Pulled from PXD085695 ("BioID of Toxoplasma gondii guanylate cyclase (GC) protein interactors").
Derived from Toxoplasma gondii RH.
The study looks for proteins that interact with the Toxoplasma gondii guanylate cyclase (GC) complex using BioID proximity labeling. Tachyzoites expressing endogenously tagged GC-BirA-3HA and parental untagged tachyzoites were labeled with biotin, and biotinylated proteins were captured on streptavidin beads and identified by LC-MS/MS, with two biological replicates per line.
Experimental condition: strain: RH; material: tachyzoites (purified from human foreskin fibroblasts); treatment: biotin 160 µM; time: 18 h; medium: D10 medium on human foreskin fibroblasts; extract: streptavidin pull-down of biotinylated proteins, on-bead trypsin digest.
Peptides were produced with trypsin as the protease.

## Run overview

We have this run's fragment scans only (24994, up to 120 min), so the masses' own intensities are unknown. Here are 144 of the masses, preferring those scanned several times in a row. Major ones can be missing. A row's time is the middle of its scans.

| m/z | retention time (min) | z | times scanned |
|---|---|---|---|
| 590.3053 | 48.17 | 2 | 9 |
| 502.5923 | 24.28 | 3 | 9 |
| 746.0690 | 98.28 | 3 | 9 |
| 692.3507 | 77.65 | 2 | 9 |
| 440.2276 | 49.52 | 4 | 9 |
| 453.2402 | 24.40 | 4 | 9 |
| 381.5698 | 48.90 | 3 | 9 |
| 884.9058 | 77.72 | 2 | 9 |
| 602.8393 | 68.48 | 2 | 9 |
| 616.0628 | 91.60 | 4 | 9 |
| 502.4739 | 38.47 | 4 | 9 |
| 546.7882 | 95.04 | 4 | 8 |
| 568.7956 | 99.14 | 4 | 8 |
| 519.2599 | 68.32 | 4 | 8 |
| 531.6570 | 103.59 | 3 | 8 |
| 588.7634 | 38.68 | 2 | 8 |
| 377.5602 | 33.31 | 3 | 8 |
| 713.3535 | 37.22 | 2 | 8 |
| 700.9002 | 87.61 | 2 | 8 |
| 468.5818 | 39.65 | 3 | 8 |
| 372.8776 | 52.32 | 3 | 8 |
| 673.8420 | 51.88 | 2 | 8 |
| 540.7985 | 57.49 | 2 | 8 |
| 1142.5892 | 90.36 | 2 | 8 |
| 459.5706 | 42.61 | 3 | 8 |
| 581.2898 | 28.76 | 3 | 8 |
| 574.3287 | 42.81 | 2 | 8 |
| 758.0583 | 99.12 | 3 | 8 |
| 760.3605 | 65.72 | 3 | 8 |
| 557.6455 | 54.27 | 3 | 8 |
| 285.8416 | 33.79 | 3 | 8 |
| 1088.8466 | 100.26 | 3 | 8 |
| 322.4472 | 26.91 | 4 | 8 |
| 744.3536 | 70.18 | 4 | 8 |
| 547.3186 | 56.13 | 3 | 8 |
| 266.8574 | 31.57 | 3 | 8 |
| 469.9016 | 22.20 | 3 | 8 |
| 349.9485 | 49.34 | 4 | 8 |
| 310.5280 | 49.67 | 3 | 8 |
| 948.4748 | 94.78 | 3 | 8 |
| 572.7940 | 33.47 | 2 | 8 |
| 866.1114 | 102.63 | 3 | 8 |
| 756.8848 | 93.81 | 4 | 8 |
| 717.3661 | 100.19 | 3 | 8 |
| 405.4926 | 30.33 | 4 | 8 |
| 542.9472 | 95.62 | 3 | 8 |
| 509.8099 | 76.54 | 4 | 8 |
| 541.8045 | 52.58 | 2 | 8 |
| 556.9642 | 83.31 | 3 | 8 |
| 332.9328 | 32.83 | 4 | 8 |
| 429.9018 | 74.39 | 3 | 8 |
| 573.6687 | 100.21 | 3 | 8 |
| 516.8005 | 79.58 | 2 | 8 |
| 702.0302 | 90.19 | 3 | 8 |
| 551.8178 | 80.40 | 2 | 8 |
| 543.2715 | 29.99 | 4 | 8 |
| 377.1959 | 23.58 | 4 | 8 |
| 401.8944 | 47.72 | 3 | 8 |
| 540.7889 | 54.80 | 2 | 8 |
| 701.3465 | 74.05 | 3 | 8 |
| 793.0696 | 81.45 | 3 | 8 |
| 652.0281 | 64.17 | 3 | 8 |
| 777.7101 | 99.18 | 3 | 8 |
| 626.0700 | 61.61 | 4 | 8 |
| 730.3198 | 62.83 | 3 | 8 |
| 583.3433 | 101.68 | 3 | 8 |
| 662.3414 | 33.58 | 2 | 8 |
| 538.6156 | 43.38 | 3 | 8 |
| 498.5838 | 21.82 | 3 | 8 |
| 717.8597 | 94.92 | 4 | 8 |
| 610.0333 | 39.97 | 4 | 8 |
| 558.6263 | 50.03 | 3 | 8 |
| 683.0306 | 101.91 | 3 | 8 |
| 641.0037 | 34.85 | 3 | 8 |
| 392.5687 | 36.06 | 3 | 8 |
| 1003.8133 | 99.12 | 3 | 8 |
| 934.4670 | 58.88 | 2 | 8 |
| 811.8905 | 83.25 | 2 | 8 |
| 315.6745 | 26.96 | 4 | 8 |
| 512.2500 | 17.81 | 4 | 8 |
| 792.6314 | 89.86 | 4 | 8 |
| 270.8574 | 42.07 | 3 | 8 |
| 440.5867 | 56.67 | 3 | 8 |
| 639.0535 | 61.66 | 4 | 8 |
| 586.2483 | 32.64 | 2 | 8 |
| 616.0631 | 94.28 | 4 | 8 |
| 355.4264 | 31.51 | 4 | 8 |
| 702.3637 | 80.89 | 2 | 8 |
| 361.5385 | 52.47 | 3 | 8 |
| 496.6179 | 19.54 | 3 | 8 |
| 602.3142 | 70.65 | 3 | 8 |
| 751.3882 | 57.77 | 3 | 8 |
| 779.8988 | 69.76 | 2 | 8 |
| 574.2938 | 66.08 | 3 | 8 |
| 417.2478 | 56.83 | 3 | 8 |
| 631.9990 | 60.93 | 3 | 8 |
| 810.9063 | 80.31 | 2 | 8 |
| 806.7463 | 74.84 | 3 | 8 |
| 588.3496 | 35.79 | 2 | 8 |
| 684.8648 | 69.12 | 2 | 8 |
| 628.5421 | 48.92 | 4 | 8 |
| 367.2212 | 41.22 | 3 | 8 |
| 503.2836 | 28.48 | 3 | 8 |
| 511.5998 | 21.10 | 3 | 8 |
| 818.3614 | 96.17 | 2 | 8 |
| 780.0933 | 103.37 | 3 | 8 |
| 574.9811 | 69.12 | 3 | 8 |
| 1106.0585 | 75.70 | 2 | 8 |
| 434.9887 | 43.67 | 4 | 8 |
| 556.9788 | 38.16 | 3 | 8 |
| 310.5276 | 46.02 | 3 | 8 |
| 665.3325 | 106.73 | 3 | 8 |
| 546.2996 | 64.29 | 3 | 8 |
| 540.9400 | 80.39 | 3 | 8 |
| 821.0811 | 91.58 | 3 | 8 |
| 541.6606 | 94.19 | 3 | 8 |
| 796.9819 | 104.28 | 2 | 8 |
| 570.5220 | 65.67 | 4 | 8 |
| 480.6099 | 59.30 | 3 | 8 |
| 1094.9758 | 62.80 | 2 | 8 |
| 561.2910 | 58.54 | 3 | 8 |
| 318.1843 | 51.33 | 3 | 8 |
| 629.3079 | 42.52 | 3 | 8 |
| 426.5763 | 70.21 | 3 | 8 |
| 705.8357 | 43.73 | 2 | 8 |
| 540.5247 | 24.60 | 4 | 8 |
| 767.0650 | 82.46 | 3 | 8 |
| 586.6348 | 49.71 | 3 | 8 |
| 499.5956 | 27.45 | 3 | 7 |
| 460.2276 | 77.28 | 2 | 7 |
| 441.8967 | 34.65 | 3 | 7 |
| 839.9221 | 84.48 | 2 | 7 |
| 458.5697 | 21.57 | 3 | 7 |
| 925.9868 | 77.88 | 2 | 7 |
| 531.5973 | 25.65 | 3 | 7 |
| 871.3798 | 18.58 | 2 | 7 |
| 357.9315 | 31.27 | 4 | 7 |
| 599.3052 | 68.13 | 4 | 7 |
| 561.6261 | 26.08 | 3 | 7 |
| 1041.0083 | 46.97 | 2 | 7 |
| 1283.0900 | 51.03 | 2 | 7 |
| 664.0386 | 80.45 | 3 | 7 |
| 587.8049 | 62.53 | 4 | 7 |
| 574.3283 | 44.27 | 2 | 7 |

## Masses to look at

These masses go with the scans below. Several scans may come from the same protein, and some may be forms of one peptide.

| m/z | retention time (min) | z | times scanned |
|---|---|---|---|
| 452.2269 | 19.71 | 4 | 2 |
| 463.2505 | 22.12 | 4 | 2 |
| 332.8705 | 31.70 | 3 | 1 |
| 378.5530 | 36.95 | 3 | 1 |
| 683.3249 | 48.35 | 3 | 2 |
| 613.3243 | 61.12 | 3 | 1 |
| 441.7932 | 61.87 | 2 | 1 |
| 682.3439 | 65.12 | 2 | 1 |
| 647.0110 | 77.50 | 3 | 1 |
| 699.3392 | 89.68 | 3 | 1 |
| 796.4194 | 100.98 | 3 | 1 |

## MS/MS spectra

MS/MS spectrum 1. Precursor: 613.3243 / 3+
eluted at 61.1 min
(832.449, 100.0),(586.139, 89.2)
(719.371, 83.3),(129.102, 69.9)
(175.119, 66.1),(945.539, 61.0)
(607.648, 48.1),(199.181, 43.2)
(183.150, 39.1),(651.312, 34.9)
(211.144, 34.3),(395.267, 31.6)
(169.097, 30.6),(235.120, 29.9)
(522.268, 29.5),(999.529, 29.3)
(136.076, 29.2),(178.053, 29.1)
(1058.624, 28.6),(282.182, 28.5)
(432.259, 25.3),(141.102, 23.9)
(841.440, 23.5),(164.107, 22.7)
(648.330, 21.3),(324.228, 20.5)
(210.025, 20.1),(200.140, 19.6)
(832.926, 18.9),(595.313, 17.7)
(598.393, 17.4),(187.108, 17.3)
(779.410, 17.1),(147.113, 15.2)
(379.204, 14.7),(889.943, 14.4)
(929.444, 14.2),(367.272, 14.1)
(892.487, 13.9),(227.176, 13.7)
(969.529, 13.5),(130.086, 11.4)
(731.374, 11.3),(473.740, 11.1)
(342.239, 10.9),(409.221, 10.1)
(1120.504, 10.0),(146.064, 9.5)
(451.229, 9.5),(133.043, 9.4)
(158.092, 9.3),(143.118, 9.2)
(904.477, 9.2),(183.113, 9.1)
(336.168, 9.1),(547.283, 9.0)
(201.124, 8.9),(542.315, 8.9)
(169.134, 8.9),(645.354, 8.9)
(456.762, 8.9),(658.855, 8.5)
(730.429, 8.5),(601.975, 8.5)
Matched peaks: 175.12: y1 +R | 451.23: y3 +FE | 522.27: y4 +A | 201.12: b2 +VT | 658.86: b13++ | 158.09: y1-NH3 | 719.37: y6-NH3 | 183.11: b2-H2O | 607.65: precursor-NH3+++
Assignment: VTGTNARTVAMLTAFER
How sure: outside chance, 30%
Alternative assignments: something else [favoured, 70%]
Source protein: Translation initiation factor eIF2B subunit delta (BN1205_056215, A0A0F7UPR4), if the peptide is right

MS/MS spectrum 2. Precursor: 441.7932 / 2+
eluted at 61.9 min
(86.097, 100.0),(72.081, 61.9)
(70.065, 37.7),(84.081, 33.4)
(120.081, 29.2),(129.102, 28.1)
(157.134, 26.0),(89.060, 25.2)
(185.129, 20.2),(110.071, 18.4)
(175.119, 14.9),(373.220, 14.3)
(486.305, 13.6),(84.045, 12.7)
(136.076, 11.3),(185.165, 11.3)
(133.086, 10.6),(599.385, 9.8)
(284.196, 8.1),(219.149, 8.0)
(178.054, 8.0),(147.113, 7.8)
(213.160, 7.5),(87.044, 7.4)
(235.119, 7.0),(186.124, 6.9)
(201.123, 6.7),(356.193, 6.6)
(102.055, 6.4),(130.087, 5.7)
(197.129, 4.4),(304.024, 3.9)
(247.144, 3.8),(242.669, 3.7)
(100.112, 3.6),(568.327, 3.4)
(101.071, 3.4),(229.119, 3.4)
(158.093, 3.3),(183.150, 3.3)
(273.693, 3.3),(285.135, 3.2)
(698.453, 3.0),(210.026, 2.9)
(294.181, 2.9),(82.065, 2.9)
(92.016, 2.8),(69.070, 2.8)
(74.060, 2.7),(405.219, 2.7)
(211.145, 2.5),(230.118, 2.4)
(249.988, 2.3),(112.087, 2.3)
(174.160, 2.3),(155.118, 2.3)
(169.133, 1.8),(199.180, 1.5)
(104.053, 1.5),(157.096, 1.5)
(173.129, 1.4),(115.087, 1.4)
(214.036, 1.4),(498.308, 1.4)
Matched peaks: 175.12: y1 +R | 373.22: y3 +PT | 486.31: y4 +L | 599.39: y5 +L | 698.45: y6 +V | 185.13: b2 +AL | 284.20: b3 +V | 158.09: y1-NH3 | 356.19: y3-NH3 | 157.13: a2 | 183.15: int(LP-CO) | 185.17: int(LV-CO) | 211.15: int(LP) | 213.16: int(LV) | 70.07: imm(P) | 72.08: imm(V) | 74.06: imm(T) | 86.10: imm(L/I) | 112.09: imm(R-NH3)
Assignment: ALVLLPTR
How sure: secure, 99%
Source protein: DEAD/DEAH box RNA helicase family protein (BN1205_070640, B9QLU2)

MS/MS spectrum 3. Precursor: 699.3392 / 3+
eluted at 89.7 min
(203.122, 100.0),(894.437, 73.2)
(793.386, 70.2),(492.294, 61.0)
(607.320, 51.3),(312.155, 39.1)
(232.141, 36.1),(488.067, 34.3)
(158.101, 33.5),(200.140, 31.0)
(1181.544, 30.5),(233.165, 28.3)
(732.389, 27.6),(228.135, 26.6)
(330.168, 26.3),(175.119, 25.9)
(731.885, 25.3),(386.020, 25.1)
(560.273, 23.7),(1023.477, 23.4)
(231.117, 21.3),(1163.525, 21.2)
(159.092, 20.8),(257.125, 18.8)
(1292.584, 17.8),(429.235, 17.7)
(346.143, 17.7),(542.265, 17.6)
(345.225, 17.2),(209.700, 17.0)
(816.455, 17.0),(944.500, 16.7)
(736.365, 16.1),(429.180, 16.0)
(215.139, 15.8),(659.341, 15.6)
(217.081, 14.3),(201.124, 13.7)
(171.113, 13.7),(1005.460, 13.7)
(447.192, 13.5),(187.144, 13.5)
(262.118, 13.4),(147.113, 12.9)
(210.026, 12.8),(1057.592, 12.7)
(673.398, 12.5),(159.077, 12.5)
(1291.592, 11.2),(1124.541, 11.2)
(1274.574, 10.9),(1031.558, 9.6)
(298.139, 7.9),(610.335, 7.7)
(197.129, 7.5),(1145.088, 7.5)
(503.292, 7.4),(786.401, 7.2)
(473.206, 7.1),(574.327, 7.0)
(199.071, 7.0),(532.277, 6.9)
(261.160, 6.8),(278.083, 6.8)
Matched peaks: 175.12: y1 +R | 232.14: y2 +G | 345.23: y3 +L | 492.29: y4 +F | 607.32: y5 +D | 736.37: y6 +E | 793.39: y7 +G | 894.44: y8 +T | 1023.48: y9 +E | 1181.54: y11 +GT | 231.12: b2 +MV | 346.14: b3 +D | 447.19: b4 +T | 560.27: b5 +L | 659.34: b6 +V | 1005.46: y9-H2O | 1163.53: y11-H2O | 1291.59: y12-H2O | 1292.58: y12-NH3 | 429.18: b4-H2O | 542.27: b5-H2O | 203.12: a2 | 532.28: a5 | 159.08: int(GT) | 171.11: int(LG) | 187.14: int(TL-CO) | 197.13: int(TL-H2O) | 199.07: int(DT-H2O) | 200.14: int(VQ-CO) | 215.14: int(TL) | 217.08: int(DT) | 228.14: int(VQ) | 233.17: int(FL-CO) | 257.13: int(QQ) | 261.16: int(FL) | 312.16: int(DTL-H2O) | 330.17: int(DTL) | 429.24: int(VDTL)
Assignment: MVDTLVQQGTETGEDFLGR
How sure: secure, 99%
Source protein: RING-type E3 ubiquitin transferase (BN1205_079755, V5BD48)

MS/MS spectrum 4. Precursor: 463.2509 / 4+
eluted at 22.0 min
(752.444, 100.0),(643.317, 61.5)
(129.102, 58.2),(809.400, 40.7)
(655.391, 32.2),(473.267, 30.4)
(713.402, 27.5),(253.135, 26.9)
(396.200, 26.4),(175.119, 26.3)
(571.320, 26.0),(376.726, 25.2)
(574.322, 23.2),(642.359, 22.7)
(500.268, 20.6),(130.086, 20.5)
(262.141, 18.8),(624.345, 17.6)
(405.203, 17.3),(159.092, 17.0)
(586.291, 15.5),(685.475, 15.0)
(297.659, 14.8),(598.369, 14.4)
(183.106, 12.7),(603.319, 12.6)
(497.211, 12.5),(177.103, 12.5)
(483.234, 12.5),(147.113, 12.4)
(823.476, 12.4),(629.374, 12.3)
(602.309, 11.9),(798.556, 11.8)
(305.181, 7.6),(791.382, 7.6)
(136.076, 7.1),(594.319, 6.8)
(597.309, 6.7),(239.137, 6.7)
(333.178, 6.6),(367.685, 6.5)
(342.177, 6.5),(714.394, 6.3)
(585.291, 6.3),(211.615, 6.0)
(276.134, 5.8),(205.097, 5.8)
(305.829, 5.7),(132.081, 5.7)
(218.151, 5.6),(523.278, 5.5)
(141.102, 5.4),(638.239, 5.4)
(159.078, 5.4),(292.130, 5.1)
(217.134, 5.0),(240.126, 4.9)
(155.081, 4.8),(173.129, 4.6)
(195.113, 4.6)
Matched peaks: 147.11: y1 +K | 598.37: y5 | 655.39: y6 +G | 752.44: y7 +P | 376.73: y7++ | 823.48: y8 +A | 183.11: b3++ +RAH | 211.62: b4++ +G | 523.28: b5 +T | 262.14: b5++ | 594.32: b6 +A | 297.66: b6++ | 333.18: b7++ +A | 809.40: b9 +SG | 405.20: b9++ | 129.10: y1-H2O | 130.09: y1-NH3 | 253.14: b5-H2O++ | 367.69: b8-H2O++ | 791.38: b9-H2O | 396.20: b9-H2O++ | 155.08: int(PG) | 159.08: int(GT) | 177.10: int(GF-CO) | 205.10: int(GF) | 276.13: int(GFA) | 292.13: int(SGF)
Assignment: RAHGTAASGFAAPGPRPTK
How sure: secure, 99%
Source protein: Uncharacterized protein (BN1205_049580, B9QNY7)

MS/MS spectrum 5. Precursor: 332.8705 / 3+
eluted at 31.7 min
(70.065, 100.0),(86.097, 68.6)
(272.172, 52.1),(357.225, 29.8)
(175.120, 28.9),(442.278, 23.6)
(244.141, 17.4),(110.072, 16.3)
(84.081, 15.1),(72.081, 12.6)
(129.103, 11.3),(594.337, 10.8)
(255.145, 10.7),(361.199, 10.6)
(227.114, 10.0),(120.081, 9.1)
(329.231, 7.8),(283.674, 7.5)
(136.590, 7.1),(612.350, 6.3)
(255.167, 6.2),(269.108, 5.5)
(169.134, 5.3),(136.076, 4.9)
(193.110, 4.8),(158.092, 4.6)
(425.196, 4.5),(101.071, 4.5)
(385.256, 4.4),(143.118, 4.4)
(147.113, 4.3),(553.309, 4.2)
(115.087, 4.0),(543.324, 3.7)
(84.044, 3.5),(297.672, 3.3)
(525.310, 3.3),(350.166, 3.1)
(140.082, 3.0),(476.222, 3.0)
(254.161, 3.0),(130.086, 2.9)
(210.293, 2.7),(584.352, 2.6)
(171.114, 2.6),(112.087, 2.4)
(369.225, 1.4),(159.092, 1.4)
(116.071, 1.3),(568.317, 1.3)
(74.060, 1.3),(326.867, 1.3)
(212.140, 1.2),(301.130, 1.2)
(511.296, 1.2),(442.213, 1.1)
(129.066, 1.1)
Matched peaks: 175.12: y1 +R | 272.17: y2 +P | 136.59: y2++ | 385.26: y3 +L | 442.28: y4 +G | 543.32: y5 +T | 244.14: b2 +SR | 357.23: b3 +L | 612.35: b6 +PTG | 158.09: y1-NH3 | 254.16: y2-H2O | 255.15: y2-NH3 | 525.31: y5-H2O | 227.11: b2-NH3 | 594.34: b6-H2O | 297.67: b6-H2O++ | 329.23: a3 | 584.35: a6 | 326.87: precursor-H2O+++ | 143.12: int(GL-CO) | 171.11: int(GL) | 70.07: imm(P) | 74.06: imm(T) | 86.10: imm(L/I) | 112.09: imm(R-NH3)
Assignment: SRLPTGLPR
How sure: secure, 99%
Source protein: Uncharacterized protein (BN1205_049580, B9QNY7)

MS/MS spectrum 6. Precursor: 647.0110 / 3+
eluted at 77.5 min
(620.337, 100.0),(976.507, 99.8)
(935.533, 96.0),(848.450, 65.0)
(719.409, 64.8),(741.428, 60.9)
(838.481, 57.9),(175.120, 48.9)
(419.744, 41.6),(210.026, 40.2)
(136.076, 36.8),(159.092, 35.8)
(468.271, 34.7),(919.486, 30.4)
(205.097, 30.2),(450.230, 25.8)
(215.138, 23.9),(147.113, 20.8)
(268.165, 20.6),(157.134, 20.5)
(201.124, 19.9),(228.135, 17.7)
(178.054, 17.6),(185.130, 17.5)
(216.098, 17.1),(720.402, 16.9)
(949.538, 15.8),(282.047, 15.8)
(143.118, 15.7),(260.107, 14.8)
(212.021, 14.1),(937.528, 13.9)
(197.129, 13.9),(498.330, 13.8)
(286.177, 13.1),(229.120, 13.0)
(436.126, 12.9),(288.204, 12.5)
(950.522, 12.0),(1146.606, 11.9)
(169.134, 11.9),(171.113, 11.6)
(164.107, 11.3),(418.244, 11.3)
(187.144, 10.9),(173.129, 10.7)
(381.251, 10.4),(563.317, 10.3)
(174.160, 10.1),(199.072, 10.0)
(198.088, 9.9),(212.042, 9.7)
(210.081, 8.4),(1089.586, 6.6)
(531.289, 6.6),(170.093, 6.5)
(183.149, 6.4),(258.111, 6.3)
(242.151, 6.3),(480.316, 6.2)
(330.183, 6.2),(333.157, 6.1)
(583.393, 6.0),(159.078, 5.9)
Matched peaks: 175.12: y1 +R | 531.29: y4 +QVE | 741.43: y6 +PL | 838.48: y7 +P | 419.74: y7++ | 935.53: y8 +P | 468.27: y8++ | 185.13: b2 +LA | 286.18: b3 +T | 498.33: b5 +LV | 268.17: b3-H2O | 381.25: b4-H2O | 480.32: b5-H2O | 157.13: a2
Assignment: LATLVMQSC[Carbamidomethyl]PPPLQVER
How sure: secure, 99%
Source protein: RING-type E3 ubiquitin transferase (BN1205_079755, V5BD48)

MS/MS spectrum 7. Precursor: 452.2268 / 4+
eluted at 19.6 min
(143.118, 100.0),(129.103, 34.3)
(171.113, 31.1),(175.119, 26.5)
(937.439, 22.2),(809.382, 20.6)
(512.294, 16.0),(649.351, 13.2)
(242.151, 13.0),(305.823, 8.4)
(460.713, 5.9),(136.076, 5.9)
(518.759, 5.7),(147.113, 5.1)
Matched peaks: 175.12: y1 +R | 512.29: y4 +SHL | 649.35: y5 +H | 809.38: y6 +C[Carbamidomethyl] | 937.44: y7 +Q | 518.76: y8++ +V | 171.11: b2 +AV | 242.15: b3 +A | 460.71: y7-NH3++ | 143.12: a2
Assignment: AVAVGSGNNVQC[Carbamidomethyl]HSHLR
How sure: secure, 99%
Source protein: Translation initiation factor eIF2B subunit delta (BN1205_056215, A0A0F7UPR4)

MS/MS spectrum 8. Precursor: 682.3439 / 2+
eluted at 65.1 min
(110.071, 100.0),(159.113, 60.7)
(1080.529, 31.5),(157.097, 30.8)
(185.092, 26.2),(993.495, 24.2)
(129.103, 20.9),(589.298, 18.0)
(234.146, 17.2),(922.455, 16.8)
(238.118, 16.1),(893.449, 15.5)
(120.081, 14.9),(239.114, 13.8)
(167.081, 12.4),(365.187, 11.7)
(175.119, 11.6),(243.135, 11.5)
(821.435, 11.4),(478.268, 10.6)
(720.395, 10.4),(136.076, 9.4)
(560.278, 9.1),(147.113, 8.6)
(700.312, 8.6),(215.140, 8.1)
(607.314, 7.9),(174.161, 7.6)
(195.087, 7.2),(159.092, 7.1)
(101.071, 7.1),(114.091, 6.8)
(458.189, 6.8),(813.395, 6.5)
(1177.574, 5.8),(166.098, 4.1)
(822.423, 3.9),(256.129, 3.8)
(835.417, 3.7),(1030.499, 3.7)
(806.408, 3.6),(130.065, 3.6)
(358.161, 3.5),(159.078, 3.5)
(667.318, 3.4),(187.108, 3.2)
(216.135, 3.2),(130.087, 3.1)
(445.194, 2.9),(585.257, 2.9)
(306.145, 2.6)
Matched peaks: 147.11: y1 +K | 234.15: y2 +S | 365.19: y3 +M | 478.27: y4 +L | 607.31: y5 +E | 720.40: y6 +L | 835.42: y7 +D | 922.46: y8 +S | 993.50: y9 +A | 1080.53: y10 +S | 1177.57: y11 +P | 589.30: y11++ | 187.11: b2 +SV | 129.10: y1-H2O | 130.09: y1-NH3 | 216.14: y2-H2O | 159.11: a2 | 238.12: int(PSA-H2O) | 256.13: int(PSA) | 358.16: int(DLE) | 445.19: int(SDLE) | 458.19: int(PSASD)
Assignment: SVPSASDLELMSK
How sure: secure, 99%
Source protein: Uncharacterized protein (BN1205_049580, B9QNY7)

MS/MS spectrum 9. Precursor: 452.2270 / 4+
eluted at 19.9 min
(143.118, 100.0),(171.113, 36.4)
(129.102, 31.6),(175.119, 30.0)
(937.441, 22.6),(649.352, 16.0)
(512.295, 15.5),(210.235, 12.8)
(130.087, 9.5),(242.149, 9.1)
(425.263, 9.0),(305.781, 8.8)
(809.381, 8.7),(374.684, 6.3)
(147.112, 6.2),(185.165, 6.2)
The same precursor as scan 7 and at about the same time. Shared peaks include that scan's b2, b3, y1, y4, y5, y6 and y7.
Matched peaks: 175.12: y1 +R | 425.26: y3 +HL | 512.30: y4 +S | 649.35: y5 +H | 809.38: y6 +C[Carbamidomethyl] | 937.44: y7 +Q | 171.11: b2 +AV | 242.15: b3 +A | 143.12: a2
Assignment: AVAVGSGNNVQC[Carbamidomethyl]HSHLR
How sure: secure, 99%
Source protein: Translation initiation factor eIF2B subunit delta (BN1205_056215, A0A0F7UPR4)

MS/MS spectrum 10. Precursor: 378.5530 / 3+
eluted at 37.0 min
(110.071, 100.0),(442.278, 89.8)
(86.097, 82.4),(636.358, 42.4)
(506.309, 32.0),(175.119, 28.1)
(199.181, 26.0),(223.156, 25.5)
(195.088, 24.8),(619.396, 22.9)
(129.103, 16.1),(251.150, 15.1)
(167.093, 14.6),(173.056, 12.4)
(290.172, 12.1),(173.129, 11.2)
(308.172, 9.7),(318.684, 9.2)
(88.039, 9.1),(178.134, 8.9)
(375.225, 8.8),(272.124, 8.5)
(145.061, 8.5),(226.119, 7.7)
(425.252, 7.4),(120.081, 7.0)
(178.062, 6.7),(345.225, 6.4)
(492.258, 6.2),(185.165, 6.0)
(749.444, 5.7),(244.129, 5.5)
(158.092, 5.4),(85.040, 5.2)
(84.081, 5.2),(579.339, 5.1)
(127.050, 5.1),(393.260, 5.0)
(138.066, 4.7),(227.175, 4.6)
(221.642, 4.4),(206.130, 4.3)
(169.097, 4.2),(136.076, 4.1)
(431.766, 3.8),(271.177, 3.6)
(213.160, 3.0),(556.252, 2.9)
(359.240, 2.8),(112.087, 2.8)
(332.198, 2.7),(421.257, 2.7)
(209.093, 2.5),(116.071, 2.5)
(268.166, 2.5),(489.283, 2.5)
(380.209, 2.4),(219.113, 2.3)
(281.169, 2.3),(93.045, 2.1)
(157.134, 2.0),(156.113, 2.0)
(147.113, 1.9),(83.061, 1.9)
Matched peaks: 175.12: y1 +R | 345.23: y3 +AV | 442.28: y4 +P | 221.64: y4++ | 579.34: y5 +H | 290.17: y5++ | 636.36: y6 +G | 318.68: y6++ | 749.44: y7 +I | 375.23: y7++ | 431.77: y8++ +L | 173.06: b2 +DG | 272.12: b3 +V | 158.09: y1-NH3 | 425.25: y4-NH3 | 88.04: a1 | 145.06: a2 | 244.13: a3 | 167.09: int(GH-CO) | 169.10: int(PA) | 185.17: int(VL-CO) | 195.09: int(GH) | 199.18: int(LI-CO) | 213.16: int(VL) | 227.18: int(LI) | 268.17: int(PAV) | 308.17: int(IGH) | 421.26: int(LIGH) | 86.10: imm(L/I) | 110.07: imm(H) | 112.09: imm(R-NH3)
Assignment: DGVLIGHPAVR
How sure: secure, 99%
Source protein: Uncharacterized protein (BN1205_049580, B9QNY7)

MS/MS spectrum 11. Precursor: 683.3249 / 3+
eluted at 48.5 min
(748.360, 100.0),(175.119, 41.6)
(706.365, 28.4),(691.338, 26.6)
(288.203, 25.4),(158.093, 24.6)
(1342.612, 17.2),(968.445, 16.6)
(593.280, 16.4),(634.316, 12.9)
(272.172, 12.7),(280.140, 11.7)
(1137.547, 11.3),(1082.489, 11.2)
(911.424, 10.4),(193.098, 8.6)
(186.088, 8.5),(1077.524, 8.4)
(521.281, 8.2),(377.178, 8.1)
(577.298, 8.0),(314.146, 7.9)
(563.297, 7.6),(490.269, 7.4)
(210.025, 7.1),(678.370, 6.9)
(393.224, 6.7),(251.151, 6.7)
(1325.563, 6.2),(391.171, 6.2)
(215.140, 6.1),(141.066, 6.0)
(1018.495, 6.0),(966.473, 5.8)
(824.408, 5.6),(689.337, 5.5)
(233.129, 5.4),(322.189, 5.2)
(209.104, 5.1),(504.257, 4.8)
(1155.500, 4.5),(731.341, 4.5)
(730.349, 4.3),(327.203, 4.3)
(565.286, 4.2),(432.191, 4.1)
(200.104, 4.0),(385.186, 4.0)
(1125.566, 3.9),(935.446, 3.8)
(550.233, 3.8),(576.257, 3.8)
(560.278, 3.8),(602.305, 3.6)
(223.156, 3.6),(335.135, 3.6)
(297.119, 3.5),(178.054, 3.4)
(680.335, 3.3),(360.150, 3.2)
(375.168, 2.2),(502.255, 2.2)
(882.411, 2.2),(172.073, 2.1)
Matched peaks: 175.12: y1 +R | 377.18: y3 +SD | 577.30: y5 +SL | 634.32: y6 +G | 691.34: y7 +G | 748.36: y8 +G | 911.42: y9 +Y | 968.45: y10 +G | 1082.49: y11 +N | 1342.61: y13 +PY | 186.09: b2 +NA | 314.15: b3 +Q | 385.19: b4 +A | 593.28: b6 +AH | 706.37: b7 +L | 966.47: b9 +PY | 1137.55: b11 +NG | 360.15: y3-NH3 | 730.35: y8-H2O | 731.34: y8-NH3 | 297.12: b3-NH3 | 576.26: b6-NH3 | 689.34: b7-NH3 | 158.09: a2 | 565.29: a6 | 678.37: a7 | 172.07: int(NG) | 200.10: int(AQ) | 209.10: int(AH) | 223.16: int(HL-CO) | 251.15: int(HL) | 280.14: int(AAH) | 322.19: int(AHL) | 335.14: int(YNG) | 375.17: int(PYN) | 393.22: int(AAHL) | 432.19: int(PYNG)
Assignment: NAQAAHLPYNGYGGGSLSDR
How sure: secure, 99%
Source protein: Uncharacterized protein (BN1205_049580, B9QNY7)

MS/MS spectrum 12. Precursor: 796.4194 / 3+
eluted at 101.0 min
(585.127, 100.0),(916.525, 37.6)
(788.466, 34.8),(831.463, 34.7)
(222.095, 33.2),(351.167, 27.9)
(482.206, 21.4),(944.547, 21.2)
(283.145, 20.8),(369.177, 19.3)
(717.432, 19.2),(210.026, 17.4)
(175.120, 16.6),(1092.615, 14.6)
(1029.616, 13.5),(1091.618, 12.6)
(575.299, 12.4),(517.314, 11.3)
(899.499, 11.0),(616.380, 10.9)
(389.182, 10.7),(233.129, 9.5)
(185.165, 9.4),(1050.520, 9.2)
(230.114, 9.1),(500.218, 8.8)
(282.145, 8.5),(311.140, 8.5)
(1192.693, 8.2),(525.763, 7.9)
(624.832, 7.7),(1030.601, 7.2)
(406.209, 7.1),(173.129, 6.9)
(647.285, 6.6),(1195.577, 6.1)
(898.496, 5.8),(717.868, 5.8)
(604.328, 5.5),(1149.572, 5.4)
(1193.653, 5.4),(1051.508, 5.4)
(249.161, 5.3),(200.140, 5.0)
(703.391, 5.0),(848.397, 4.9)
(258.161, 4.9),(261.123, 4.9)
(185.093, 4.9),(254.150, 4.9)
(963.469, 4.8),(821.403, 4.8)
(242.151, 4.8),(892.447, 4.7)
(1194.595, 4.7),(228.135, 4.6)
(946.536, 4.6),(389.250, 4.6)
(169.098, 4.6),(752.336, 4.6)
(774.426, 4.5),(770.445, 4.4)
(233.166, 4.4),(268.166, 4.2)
Matched peaks: 175.12: y1 +R | 389.25: y3 +TL | 517.31: y4 +Q | 616.38: y5 +V | 717.43: y6 +T | 788.47: y7 +A | 916.53: y8 +Q | 1029.62: y9 +L | 311.14: b2 +YF | 752.34: b7 | 1195.58: b11 | 770.45: y7-H2O | 899.50: y8-NH3 | 848.40: b8-NH3 | 283.15: a2
Assignment: YFAGNQALTTQYLQATVQTLR
How sure: secure, 99%
Source protein: RING-type E3 ubiquitin transferase (BN1205_079755, V5BD48)

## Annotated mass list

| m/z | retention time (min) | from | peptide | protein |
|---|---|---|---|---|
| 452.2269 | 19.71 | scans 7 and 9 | AVAVGSGNNVQC[Carbamidomethyl]HSHLR | Translation initiation factor eIF2B subunit delta (A0A0F7UPR4) |
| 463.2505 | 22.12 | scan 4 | RAHGTAASGFAAPGPRPTK | Uncharacterized protein (B9QNY7) |
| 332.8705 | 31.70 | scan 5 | SRLPTGLPR | Uncharacterized protein (B9QNY7) |
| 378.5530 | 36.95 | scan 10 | DGVLIGHPAVR | Uncharacterized protein (B9QNY7) |
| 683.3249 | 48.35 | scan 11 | NAQAAHLPYNGYGGGSLSDR | Uncharacterized protein (B9QNY7) |
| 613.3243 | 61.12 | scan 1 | VTGTNARTVAMLTAFER (only a guess) | Translation initiation factor eIF2B subunit delta (A0A0F7UPR4), if the peptide is right |
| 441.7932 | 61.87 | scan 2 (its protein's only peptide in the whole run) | ALVLLPTR | DEAD/DEAH box RNA helicase family protein (B9QLU2) (rests on one peptide) |
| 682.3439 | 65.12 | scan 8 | SVPSASDLELMSK | Uncharacterized protein (B9QNY7) |
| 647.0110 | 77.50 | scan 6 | LATLVMQSC[Carbamidomethyl]PPPLQVER | RING-type E3 ubiquitin transferase (V5BD48) |
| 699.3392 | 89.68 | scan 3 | MVDTLVQQGTETGEDFLGR | RING-type E3 ubiquitin transferase (V5BD48) |
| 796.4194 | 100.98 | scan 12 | YFAGNQALTTQYLQATVQTLR | RING-type E3 ubiquitin transferase (V5BD48) |

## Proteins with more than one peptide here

- Scans 3, 6 and 12: 3 peptides of RING-type E3 ubiquitin transferase (BN1205_079755, V5BD48). These scans cover residues 171-189, 286-306 and 563-579 of its 1088 residues.
- Scans 4, 5, 8, 10 and 11: 5 peptides of Uncharacterized protein (BN1205_049580, B9QNY7). These scans cover residues 183-191, 194-204, 273-291, 324-336 and 377-396 of its 403 residues.